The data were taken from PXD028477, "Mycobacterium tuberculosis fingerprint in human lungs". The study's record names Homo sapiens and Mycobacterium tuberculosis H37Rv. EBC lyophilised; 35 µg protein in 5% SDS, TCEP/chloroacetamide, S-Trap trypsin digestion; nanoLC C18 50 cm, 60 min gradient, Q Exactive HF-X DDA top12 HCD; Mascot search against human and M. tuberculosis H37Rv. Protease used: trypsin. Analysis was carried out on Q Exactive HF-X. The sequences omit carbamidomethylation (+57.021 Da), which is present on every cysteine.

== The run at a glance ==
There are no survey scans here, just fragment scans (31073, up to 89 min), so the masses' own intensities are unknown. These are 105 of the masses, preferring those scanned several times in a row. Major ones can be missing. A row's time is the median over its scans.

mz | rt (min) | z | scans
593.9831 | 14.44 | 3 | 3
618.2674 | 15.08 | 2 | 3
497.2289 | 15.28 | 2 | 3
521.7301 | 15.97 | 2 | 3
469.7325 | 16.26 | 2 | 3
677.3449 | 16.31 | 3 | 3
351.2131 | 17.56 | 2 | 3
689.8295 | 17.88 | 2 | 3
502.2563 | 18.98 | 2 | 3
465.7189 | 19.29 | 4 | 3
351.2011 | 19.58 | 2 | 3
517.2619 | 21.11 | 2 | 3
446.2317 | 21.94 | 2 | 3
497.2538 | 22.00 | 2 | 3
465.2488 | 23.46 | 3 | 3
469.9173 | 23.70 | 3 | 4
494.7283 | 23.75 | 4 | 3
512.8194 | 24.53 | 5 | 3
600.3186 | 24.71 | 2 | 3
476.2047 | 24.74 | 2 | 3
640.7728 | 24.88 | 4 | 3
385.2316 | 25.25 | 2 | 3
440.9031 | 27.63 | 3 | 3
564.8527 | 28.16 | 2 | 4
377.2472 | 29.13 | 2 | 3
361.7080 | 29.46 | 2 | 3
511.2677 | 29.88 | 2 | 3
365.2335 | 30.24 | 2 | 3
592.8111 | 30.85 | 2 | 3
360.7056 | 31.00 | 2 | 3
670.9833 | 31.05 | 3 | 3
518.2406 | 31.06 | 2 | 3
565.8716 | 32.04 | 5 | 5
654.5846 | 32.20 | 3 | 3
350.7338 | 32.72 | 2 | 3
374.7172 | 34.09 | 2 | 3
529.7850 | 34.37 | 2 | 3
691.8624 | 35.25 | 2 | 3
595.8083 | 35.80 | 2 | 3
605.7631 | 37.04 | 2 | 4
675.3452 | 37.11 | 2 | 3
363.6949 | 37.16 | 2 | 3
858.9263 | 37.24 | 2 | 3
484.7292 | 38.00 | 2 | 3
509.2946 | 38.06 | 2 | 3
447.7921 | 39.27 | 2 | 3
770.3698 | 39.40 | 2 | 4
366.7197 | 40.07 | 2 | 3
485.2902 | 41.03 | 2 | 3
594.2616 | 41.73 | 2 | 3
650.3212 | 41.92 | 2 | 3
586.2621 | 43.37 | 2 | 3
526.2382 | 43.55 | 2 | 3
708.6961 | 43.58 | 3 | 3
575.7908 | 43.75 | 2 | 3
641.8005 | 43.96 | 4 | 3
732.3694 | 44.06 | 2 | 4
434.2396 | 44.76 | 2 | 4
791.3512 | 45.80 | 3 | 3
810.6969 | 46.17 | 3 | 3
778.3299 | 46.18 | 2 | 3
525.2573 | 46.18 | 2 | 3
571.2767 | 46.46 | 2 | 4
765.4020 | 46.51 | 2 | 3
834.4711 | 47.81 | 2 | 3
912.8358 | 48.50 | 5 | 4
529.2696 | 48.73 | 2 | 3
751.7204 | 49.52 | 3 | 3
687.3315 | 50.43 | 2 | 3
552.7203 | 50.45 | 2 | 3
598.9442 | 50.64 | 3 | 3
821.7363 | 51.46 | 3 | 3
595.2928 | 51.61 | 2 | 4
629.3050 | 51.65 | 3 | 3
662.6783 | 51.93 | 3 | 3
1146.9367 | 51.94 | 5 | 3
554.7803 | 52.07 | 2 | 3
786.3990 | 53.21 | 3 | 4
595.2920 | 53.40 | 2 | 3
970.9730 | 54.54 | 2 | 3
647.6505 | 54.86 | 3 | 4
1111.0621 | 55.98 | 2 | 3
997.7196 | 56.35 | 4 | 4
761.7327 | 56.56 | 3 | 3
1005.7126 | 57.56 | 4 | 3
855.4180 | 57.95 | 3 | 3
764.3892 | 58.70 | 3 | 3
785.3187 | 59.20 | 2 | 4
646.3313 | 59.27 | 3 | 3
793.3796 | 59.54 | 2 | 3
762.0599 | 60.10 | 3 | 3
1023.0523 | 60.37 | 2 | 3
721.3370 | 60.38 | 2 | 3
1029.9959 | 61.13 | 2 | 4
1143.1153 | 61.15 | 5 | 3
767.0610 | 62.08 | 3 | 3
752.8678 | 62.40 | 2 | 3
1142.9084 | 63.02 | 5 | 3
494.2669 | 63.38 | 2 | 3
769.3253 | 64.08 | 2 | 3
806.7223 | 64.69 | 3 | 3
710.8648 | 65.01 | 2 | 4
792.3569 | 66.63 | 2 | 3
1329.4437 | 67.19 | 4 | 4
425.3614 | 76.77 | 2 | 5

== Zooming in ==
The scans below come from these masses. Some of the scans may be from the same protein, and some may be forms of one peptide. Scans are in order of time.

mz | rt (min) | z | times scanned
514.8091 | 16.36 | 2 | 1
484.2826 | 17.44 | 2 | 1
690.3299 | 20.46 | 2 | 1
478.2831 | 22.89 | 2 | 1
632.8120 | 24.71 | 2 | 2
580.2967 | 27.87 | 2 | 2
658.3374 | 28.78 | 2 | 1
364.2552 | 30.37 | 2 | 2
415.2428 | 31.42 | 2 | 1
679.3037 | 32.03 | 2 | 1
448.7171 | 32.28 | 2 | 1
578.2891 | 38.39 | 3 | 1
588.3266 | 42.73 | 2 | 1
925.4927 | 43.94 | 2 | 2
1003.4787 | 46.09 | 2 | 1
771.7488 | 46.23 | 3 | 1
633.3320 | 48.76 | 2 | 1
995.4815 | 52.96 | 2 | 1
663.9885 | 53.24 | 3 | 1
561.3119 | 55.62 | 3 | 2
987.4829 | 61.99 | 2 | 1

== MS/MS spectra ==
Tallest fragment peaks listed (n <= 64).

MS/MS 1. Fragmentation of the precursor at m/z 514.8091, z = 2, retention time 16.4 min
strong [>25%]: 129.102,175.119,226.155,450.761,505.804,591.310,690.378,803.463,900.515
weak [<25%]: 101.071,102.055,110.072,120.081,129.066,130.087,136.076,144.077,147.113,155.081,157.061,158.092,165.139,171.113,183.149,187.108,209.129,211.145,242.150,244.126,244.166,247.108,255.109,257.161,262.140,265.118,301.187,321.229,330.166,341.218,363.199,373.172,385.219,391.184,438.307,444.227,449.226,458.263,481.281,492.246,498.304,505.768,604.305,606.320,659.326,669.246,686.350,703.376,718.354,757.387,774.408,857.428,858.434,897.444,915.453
Possible sequences: {"KPLVVETSR": 0.99}
Peak assignments: 175.119 is y(1); 363.199 is y(3); 492.246 is y(4); 591.310 is y(5); 690.378 is y(6); 803.463 is y(7); 900.515 is y(8); 450.761 is y(8)^2; 226.155 is b(2); 438.307 is b(4); 158.092 is y(1)-17; 209.129 is b(2)-17; 321.229 is b(3)-18; 211.145 is b(4)-17^2; 505.804 is parent-18^2; 330.166 is internal VET; 102.055 is imm E

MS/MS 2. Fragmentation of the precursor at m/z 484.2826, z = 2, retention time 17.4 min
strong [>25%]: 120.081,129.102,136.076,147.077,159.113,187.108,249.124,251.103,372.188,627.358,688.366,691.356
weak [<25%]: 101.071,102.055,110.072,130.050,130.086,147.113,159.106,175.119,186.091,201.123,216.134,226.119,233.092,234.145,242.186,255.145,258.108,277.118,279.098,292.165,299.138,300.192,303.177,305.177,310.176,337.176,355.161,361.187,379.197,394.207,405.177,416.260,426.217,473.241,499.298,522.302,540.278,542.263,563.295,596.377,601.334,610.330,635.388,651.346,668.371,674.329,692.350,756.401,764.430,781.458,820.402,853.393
Possible sequences: {"SVLKPAPQQ": 0.99}
Peak assignments: 147.077 is y(1); 372.188 is y(3); 540.278 is y(5); 668.371 is y(6); 781.458 is y(7); 187.108 is b(2); 300.192 is b(3); 596.377 is b(6); 130.050 is y(1)-17; 258.108 is y(2)-17; 355.161 is y(3)-17; 651.346 is y(6)-17; 764.430 is y(7)-17; 159.113 is a(2); 394.207 is internal PAPQ; 101.071 is imm Q

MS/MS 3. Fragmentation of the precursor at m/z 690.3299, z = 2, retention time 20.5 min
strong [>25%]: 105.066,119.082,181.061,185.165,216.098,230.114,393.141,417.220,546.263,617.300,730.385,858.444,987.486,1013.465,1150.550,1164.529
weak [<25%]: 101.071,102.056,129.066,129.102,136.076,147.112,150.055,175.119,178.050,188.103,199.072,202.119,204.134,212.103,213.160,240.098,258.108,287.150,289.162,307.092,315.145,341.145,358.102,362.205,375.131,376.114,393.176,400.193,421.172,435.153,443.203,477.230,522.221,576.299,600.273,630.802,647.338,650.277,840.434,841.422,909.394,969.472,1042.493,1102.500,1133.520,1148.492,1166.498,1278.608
Possible sequences: none found

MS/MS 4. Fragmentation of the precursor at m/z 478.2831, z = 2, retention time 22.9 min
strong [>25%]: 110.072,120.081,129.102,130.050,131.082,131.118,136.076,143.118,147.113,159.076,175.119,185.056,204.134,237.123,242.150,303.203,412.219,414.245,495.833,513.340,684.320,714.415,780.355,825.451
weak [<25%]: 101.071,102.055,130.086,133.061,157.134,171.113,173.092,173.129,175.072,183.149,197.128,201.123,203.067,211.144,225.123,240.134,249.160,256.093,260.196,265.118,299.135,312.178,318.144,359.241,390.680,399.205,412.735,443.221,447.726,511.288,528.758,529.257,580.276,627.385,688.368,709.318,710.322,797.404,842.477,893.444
Possible sequences: {"LQSNPLVGK": 0.99}
Peak assignments: 147.113 is y(1); 204.134 is y(2); 303.203 is y(3); 513.340 is y(5); 627.385 is y(6); 714.415 is y(7); 842.477 is y(8); 242.150 is b(2); 443.221 is b(4); 129.102 is y(1)-18; 130.086 is y(1)-17; 825.451 is y(8)-17; 412.735 is y(8)-18^2; 225.123 is b(2)-17; 299.135 is internal SNP; 412.219 is internal SNPL; 101.071 is imm Q
Further peaks fit a co-eluting peptide: DSATYLAEHMHR, 3+, precursor 477.56. Ions: 175.119 is y(1); 203.067 is b(2); 312.178 is y(2); 580.276 is y(4); 709.318 is y(5); 780.355 is y(6); 893.444 is y(7)

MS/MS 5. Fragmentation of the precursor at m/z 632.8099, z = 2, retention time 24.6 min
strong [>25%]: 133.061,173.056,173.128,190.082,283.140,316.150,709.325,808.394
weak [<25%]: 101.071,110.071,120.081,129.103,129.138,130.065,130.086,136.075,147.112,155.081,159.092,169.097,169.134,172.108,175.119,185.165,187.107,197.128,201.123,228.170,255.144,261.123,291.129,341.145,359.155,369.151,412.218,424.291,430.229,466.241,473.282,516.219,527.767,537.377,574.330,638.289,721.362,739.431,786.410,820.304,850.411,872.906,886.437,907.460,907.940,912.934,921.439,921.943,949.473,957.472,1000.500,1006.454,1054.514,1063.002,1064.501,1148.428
Possible sequences: {"SLDVEM[Oxidation]TAVQR": 0.90}
Peak assignments: 175.119 is y(1); 473.282 is y(4); 574.330 is y(5); 721.362 is y(6); 850.411 is y(7); 949.473 is y(8); 1064.501 is y(9); 201.123 is b(2); 316.150 is b(3); 786.410 is y(7)-64; 466.241 is y(8)-18^2; 1000.500 is y(9)-64; 173.128 is a(2); 101.071 is imm Q

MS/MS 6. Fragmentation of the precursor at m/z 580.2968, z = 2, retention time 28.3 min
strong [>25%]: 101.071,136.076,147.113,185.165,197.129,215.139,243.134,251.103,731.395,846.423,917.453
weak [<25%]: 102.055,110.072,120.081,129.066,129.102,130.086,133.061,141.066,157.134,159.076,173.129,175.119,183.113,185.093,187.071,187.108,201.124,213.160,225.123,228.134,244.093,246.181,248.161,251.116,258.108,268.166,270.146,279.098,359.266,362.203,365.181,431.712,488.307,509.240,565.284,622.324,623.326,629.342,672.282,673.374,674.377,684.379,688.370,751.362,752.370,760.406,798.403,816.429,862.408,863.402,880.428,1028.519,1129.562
Possible sequences: {"ELADGGEELVK": 0.99}
Peak assignments: 147.113 is y(1); 246.181 is y(2); 359.266 is y(3); 488.307 is y(4); 674.377 is y(6); 731.395 is y(7); 846.423 is y(8); 917.453 is y(9); 243.134 is b(2); 672.282 is b(7); 129.102 is y(1)-18; 130.086 is y(1)-17; 225.123 is b(2)-18; 102.055 is a(1); 215.139 is a(2); 244.093 is internal ADG
Further peaks fit a co-eluting peptide: DYQELM[Oxidation]NTK, 2+, precursor 579.26. Ions: 248.161 is y(2); 279.098 is b(2); 362.203 is y(3); 509.240 is y(4); 622.324 is y(5); 751.362 is y(6)

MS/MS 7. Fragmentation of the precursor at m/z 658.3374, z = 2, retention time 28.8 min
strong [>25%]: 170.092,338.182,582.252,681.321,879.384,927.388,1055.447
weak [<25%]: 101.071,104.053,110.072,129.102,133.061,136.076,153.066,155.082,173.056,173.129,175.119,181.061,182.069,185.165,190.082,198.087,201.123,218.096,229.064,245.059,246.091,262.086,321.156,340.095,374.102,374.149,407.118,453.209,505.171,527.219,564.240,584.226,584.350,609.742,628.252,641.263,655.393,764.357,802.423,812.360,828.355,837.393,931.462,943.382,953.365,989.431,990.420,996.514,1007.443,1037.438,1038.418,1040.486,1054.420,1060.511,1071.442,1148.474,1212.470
Possible sequences: {"AAIEEM[Oxidation]APQLAR": 0.90}
Peak assignments: 175.119 is y(1); 584.350 is y(5); 655.393 is y(6); 802.423 is y(7); 931.462 is y(8); 1060.511 is y(9); 996.514 is y(9)-64; 101.071 is imm Q; 104.053 is imm M
Further peaks fit a co-eluting peptide: NMQDM[Oxidation]VEDYR, 2+, precursor 658.76. Ions: 246.091 is b(2); 338.182 is y(2); 374.149 is b(3); 453.209 is y(3); 582.252 is y(4); 681.321 is y(5); 828.355 is y(6); 943.382 is y(7); 1071.442 is y(8)

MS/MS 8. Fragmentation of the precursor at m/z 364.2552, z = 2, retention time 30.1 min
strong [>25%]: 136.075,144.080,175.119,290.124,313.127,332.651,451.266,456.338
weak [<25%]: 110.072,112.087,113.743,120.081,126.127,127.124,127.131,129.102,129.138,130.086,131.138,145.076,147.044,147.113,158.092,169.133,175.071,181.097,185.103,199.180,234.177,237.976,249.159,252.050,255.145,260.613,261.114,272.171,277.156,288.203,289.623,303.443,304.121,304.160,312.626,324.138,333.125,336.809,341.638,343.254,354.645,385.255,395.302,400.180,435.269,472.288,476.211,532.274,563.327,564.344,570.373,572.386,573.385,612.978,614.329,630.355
Possible sequences: no peptide assigned

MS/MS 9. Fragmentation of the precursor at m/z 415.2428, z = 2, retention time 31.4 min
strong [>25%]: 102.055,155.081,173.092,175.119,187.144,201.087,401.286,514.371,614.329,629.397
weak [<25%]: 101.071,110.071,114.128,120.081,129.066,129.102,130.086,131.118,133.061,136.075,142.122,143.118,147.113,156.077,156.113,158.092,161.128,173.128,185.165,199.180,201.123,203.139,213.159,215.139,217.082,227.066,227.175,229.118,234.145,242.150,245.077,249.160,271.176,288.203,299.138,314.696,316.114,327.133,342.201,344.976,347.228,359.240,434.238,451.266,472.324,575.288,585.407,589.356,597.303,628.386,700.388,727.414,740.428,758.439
Possible sequences: {"AEDLLIR": 0.99}
Peak assignments: 175.119 is y(1); 288.203 is y(2); 401.286 is y(3); 514.371 is y(4); 629.397 is y(5); 758.439 is y(6); 201.087 is b(2); 316.114 is b(3); 158.092 is y(1)-17; 271.176 is y(2)-17; 740.428 is y(6)-18; 173.092 is a(2); 199.180 is internal LL-28; 201.123 is internal DL-28; 217.082 is internal ED-28; 227.066 is internal ED-18; 227.175 is internal LL; 229.118 is internal DL; 245.077 is internal ED; 342.201 is internal DLL; 102.055 is imm E

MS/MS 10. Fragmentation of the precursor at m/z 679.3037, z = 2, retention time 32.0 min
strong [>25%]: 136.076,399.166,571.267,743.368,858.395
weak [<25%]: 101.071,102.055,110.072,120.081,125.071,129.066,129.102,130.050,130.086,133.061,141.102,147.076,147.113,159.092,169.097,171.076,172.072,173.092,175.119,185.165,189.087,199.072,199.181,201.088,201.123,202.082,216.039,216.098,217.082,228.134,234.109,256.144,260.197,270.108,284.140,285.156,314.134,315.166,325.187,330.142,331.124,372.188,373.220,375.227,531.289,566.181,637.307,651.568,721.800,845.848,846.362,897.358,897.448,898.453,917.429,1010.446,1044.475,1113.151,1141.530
Possible sequences: {"TDPWDPDSAPTR": 0.99}
Peak assignments: 175.119 is y(1); 373.220 is y(3); 531.289 is y(5); 743.368 is y(7); 372.188 is y(7)^2; 858.395 is y(8); 1044.475 is y(9); 1141.530 is y(10); 571.267 is y(10)^2; 217.082 is b(2); 314.134 is b(3); 199.072 is b(2)-18; 189.087 is a(2); 399.166 is internal DPW; 159.092 is imm W

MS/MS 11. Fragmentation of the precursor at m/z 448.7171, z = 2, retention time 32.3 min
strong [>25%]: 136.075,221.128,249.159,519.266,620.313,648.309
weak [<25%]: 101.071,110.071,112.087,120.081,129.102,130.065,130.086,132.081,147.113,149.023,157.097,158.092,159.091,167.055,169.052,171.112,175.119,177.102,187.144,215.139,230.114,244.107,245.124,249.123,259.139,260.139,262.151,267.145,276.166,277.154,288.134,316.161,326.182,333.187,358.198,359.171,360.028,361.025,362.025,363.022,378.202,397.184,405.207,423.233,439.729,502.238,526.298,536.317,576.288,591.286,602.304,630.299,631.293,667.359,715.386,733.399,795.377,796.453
Possible sequences: {"TFGWETR": 0.99}
Peak assignments: 175.119 is y(1); 276.166 is y(2); 405.207 is y(3); 591.286 is y(4); 648.309 is y(5); 795.377 is y(6); 249.123 is b(2); 158.092 is y(1)-17; 259.139 is y(2)-17; 630.299 is y(5)-18; 288.134 is b(3)-18; 221.128 is a(2); 112.087 is imm R-17; 120.081 is imm F; 159.091 is imm W

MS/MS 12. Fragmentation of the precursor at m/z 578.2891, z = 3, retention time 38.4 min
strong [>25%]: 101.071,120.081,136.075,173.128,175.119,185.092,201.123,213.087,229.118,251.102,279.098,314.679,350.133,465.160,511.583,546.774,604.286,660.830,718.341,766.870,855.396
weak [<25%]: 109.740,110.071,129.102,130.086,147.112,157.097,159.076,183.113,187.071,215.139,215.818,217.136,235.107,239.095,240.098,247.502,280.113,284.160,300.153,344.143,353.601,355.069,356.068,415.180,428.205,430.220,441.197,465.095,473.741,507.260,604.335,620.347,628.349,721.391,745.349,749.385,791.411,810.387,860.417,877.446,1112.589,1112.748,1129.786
Possible sequences: {"LSPDLDFTTDARPER": 0.99}
Peak assignments: 175.119 is y(1); 628.349 is y(5); 314.679 is y(5)^2; 546.774 is y(9)^2; 604.286 is y(10)^2; 660.830 is y(11)^2; 718.341 is y(12)^2; 766.870 is y(13)^2; 511.583 is y(13)^3; 810.387 is y(14)^2; 201.123 is b(2); 183.113 is b(2)-18; 173.128 is a(2); 344.143 is internal DLD; 441.197 is internal PDLD; 120.081 is imm F

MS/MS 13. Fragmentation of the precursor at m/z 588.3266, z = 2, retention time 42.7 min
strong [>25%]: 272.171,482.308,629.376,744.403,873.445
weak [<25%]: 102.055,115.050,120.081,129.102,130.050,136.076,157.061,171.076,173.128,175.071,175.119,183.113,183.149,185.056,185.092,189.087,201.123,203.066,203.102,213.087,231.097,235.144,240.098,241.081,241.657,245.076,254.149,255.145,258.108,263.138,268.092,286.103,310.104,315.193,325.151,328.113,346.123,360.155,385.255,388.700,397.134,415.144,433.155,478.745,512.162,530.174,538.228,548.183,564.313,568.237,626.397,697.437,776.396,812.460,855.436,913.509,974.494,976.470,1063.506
Possible sequences: {"YVTDAGALLPR": 0.99}
Peak assignments: 175.119 is y(1); 272.171 is y(2); 385.255 is y(3); 626.397 is y(6); 697.437 is y(7); 812.460 is y(8); 913.509 is y(9); 263.138 is b(2); 255.145 is y(2)-17; 235.144 is a(2); 136.076 is imm Y

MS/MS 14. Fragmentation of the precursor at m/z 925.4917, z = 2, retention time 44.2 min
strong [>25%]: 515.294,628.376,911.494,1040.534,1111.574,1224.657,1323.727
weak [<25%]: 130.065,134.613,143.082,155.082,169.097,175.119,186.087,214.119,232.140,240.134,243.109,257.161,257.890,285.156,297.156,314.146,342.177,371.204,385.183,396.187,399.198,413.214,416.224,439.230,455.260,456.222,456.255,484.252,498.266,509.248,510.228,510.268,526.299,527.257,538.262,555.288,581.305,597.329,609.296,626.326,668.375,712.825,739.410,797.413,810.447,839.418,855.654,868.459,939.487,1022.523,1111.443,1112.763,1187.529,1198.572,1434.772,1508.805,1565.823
Possible sequences: {"AAAAGGQVIAEPADIPSVGR": 0.99}
Peak assignments: 175.119 is y(1); 232.140 is y(2); 515.294 is y(5); 628.376 is y(6); 911.494 is y(9); 1040.534 is y(10); 1111.574 is y(11); 1224.657 is y(12); 1323.727 is y(13); 1508.805 is y(15); 1565.823 is y(16); 143.082 is b(2); 214.119 is b(3); 285.156 is b(4); 342.177 is b(5); 399.198 is b(6); 527.257 is b(7); 626.326 is b(8); 739.410 is b(9); 810.447 is b(10); 939.487 is b(11); 498.266 is y(5)-17; 797.413 is y(8)-17; 1022.523 is y(10)-18; 509.248 is b(7)-18; 510.228 is b(7)-17; 609.296 is b(8)-17; 257.161 is a(4); 371.204 is a(6); 169.097 is internal PA; 186.087 is internal GQ; 243.109 is internal GGQ; 314.146 is internal AGGQ

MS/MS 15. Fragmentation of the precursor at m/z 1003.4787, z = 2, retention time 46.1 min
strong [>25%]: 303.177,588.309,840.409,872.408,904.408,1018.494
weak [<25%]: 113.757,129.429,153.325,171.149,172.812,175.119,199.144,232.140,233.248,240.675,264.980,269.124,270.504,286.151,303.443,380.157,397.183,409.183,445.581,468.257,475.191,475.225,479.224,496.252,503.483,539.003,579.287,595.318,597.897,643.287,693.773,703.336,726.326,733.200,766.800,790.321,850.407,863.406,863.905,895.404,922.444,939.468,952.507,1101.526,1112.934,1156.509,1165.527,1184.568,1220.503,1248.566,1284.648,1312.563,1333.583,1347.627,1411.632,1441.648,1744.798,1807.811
Possible sequences: {"VVPGGGQVM[Oxidation]M[Oxidation]PAFDIGDAGR": 0.99}
Peak assignments: 175.119 is y(1); 232.140 is y(2); 303.177 is y(3); 475.225 is y(5); 588.309 is y(6); 703.336 is y(7); 850.407 is y(8); 1018.494 is y(10); 1165.527 is y(11); 1312.563 is y(12); 1411.632 is y(13); 1807.811 is y(18); 904.408 is y(18)^2; 199.144 is b(2); 595.318 is b(7); 286.151 is y(3)-17; 1101.526 is y(11)-64; 1248.566 is y(12)-64; 1347.627 is y(13)-64; 872.408 is y(18)-64^2; 895.404 is y(18)-18^2; 171.149 is a(2); 269.124 is internal PGGG; 397.183 is internal PGGGQ; 496.252 is internal PGGGQV

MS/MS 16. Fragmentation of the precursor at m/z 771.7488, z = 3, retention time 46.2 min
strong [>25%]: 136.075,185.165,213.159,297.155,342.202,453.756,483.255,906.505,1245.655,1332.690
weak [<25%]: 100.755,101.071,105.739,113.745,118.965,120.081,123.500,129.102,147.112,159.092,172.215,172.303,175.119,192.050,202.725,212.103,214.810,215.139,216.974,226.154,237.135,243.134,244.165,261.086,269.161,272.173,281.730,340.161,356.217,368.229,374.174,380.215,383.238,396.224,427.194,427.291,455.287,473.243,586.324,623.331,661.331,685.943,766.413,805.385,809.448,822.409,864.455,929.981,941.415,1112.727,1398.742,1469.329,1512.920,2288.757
Possible sequences: {"VLELMPAQVSPNQPPETVHVK": 0.99}
Peak assignments: 147.112 is y(1); 383.238 is y(3); 809.448 is y(7); 906.505 is y(8); 453.756 is y(8)^2; 1245.655 is y(11); 623.331 is y(11)^2; 1332.690 is y(12); 864.455 is y(16)^2; 929.981 is y(17)^2; 213.159 is b(2); 342.202 is b(3); 455.287 is b(4); 586.324 is b(5); 129.102 is y(1)-18; 396.224 is y(7)-18^2; 185.165 is a(2); 427.291 is a(4); 212.103 is internal PN; 215.139 is internal LE-28; 237.135 is internal VH; 243.134 is internal LE; 297.155 is internal PAQ; 340.161 is internal PNQ; 356.217 is internal LEL; 374.174 is internal ELM; 427.194 is internal SPNQ; 483.255 is internal PAQVS; 661.331 is internal PPETVH; 101.071 is imm Q

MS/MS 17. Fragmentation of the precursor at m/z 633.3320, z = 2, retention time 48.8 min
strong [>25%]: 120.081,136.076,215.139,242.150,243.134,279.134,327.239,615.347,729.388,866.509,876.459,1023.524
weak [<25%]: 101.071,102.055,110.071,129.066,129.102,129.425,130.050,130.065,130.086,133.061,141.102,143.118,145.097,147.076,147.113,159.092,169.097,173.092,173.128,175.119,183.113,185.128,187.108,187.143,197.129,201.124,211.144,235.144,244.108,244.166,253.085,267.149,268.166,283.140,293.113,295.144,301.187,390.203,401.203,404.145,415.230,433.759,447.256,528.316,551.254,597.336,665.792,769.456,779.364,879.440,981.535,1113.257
Possible sequences: {"LEFFNPANSVK": 0.99}
Peak assignments: 147.113 is y(1); 447.256 is y(4); 615.347 is y(6); 729.388 is y(7); 876.459 is y(8); 1023.524 is y(9); 243.134 is b(2); 390.203 is b(3); 129.102 is y(1)-18; 130.086 is y(1)-17; 597.336 is y(6)-18; 215.139 is a(2); 283.140 is internal NPA; 102.055 is imm E; 120.081 is imm F

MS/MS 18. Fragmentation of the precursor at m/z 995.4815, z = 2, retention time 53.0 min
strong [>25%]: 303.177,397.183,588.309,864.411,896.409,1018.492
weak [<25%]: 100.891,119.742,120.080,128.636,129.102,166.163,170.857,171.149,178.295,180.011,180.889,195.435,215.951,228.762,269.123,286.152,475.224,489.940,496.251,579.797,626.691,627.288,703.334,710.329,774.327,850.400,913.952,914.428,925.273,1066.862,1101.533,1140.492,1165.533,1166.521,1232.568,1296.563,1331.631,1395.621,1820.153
Compared with scan 15, this peptide measures about 15.99 Da lighter. Recurring here: scan 15's y(3), y(5), y(6), y(7), y(8), y(10) and y(11). Shifted by that mass, divided by the ion's charge: that scan's y(12) to 1296.563, y(13) to 1395.621, y(18)^2 to 896.409.
Possible sequences: {"VVPGGGQVMM[Oxidation]PAFDIGDAGR": 0.95}
Peak assignments: 303.177 is y(3); 475.224 is y(5); 588.309 is y(6); 703.334 is y(7); 850.400 is y(8); 1018.492 is y(10); 1165.533 is y(11); 1296.563 is y(12); 1395.621 is y(13); 896.409 is y(18)^2; 286.152 is y(3)-17; 1101.533 is y(11)-64; 1232.568 is y(12)-64; 1331.631 is y(13)-64; 864.411 is y(18)-64^2; 171.149 is a(2); 269.123 is internal PGGG; 397.183 is internal PGGGQ; 496.251 is internal PGGGQV; 120.080 is imm F

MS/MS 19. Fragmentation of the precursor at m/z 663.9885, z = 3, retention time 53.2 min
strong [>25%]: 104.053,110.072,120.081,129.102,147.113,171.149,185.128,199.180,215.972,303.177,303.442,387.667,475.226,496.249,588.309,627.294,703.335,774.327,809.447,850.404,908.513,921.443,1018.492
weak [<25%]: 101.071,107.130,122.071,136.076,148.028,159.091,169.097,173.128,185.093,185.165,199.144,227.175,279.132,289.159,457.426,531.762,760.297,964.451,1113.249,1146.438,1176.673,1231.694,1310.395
Same neutral mass as scan 18, at another charge and at about the same time. A modification may sit on another residue here, which would move the fragments between the two sites. The peaks in common include scan 18's y(3), y(5), y(6), y(7), y(8) and y(10).
Possible sequences: {"VVPGGGQVM[Oxidation]MPAFDIGDAGR": 0.50, "VVPGGGQVMM[Oxidation]PAFDIGDAGR": 0.40}
The peaks do not settle the modification site.
Peak assignments (first sequence): 303.177 is y(3); 475.226 is y(5); 588.309 is y(6); 703.335 is y(7); 850.404 is y(8); 921.443 is y(9); 1018.492 is y(10); 199.144 is b(2); 171.149 is a(2); 496.249 is internal PGGGQV; 101.071 is imm Q; 104.053 is imm M; 120.081 is imm F

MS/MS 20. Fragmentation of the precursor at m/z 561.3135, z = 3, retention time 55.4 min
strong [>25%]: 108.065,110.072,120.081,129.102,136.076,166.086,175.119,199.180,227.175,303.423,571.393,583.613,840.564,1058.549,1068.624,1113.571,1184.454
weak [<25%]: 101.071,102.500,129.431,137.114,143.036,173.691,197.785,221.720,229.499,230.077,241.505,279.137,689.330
Possible sequences: none found

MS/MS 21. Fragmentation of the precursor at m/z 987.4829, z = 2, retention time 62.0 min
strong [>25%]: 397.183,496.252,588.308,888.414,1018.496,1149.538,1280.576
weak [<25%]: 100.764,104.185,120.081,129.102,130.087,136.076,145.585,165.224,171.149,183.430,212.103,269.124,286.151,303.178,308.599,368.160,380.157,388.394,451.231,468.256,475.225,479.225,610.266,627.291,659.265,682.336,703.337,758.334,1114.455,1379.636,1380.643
Compared with scan 18, this peptide measures about 16.00 Da lighter. The peaks in common include scan 18's y(3), y(5), y(6), y(7) and y(10). Moved by the same mass, divided by the ion's charge: that scan's y(11) to 1149.538, y(12) to 1280.576, y(13) to 1379.636, y(18)^2 to 888.414.
Possible sequences: {"VVPGGGQVMMPAFDIGDAGR": 0.90}
Peak assignments: 303.178 is y(3); 475.225 is y(5); 588.308 is y(6); 703.337 is y(7); 1018.496 is y(10); 1149.538 is y(11); 1280.576 is y(12); 1379.636 is y(13); 888.414 is y(18)^2; 286.151 is y(3)-17; 171.149 is a(2); 212.103 is internal PGG; 269.124 is internal PGGG; 397.183 is internal PGGGQ; 496.252 is internal PGGGQV; 120.081 is imm F; 1380.643 is y(13)+i

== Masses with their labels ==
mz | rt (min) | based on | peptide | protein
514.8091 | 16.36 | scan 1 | KPLVVETSR | eccA5
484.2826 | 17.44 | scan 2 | SVLKPAPQQ | cfp32
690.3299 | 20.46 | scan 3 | unlabelled | -
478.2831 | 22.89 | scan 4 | LQSNPLVGK | Probable methyltransferase (Q50584)
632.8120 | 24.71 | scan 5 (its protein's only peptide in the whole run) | SLDVEM[Oxidation]TAVQR | PPE41 (rests on one peptide)
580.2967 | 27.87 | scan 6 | ELADGGEELVK | Rv2564 (or a close relative)
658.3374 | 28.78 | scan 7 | AAIEEM[Oxidation]APQLAR | pcnA
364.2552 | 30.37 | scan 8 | unlabelled | -
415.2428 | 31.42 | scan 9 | AEDLLIR | Rv2564
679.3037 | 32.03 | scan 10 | TDPWDPDSAPTR | eccA5
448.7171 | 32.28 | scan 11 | TFGWETR | eccA5
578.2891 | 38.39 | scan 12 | LSPDLDFTTDARPER | pcnA
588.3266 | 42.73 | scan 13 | YVTDAGALLPR | pcnA
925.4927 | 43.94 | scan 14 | AAAAGGQVIAEPADIPSVGR | cfp32
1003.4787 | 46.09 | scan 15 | VVPGGGQVM[Oxidation]M[Oxidation]PAFDIGDAGR | cfp32
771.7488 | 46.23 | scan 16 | VLELMPAQVSPNQPPETVHVK | Rv2564
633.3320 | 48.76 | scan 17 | LEFFNPANSVK | cysK1
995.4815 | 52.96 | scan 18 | VVPGGGQVMM[Oxidation]PAFDIGDAGR | cfp32
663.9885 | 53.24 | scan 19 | VVPGGGQVM[Oxidation]MPAFDIGDAGR (site uncertain) | cfp32
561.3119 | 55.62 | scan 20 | unlabelled | -
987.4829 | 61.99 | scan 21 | VVPGGGQVMMPAFDIGDAGR | cfp32

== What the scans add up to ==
- Scans 1, 10 and 11: 3 peptides of ESX-5 secretion system protein EccA5 (eccA5, P9WPI1, Mycobacterium tuberculosis). These scans cover residues 79-85, 279-290 and 382-390 of its 610 residues.
- Scans 2, 14, 15, 18, 19 and 21: 3 peptides of Putative glyoxylase CFP32 (cfp32, P9WIR3, Mycobacterium tuberculosis). These scans cover residues 93-112, 221-240 and 253-261 of its 261 residues.
- Scans 6, 9 and 16: 3 peptides of Uncharacterized ABC transporter ATP-binding protein Rv2564 (Rv2564, P9WQI5, Mycobacterium tuberculosis). These scans cover residues 124-130, 212-232 and 260-270 of its 330 residues. 1 of the peptides could also come from a close relative.
- Scans 7, 12 and 13: 3 peptides of Probable poly(A) polymerase PcnA (Polynucleotide adenylyltransferase) (NTP polymerase) (RNA adenylating enzyme) (Poly(A) polymerase) (pcnA, L7N672, Mycobacterium tuberculosis). These scans cover residues 54-68, 202-213 and 370-380 of its 480 residues.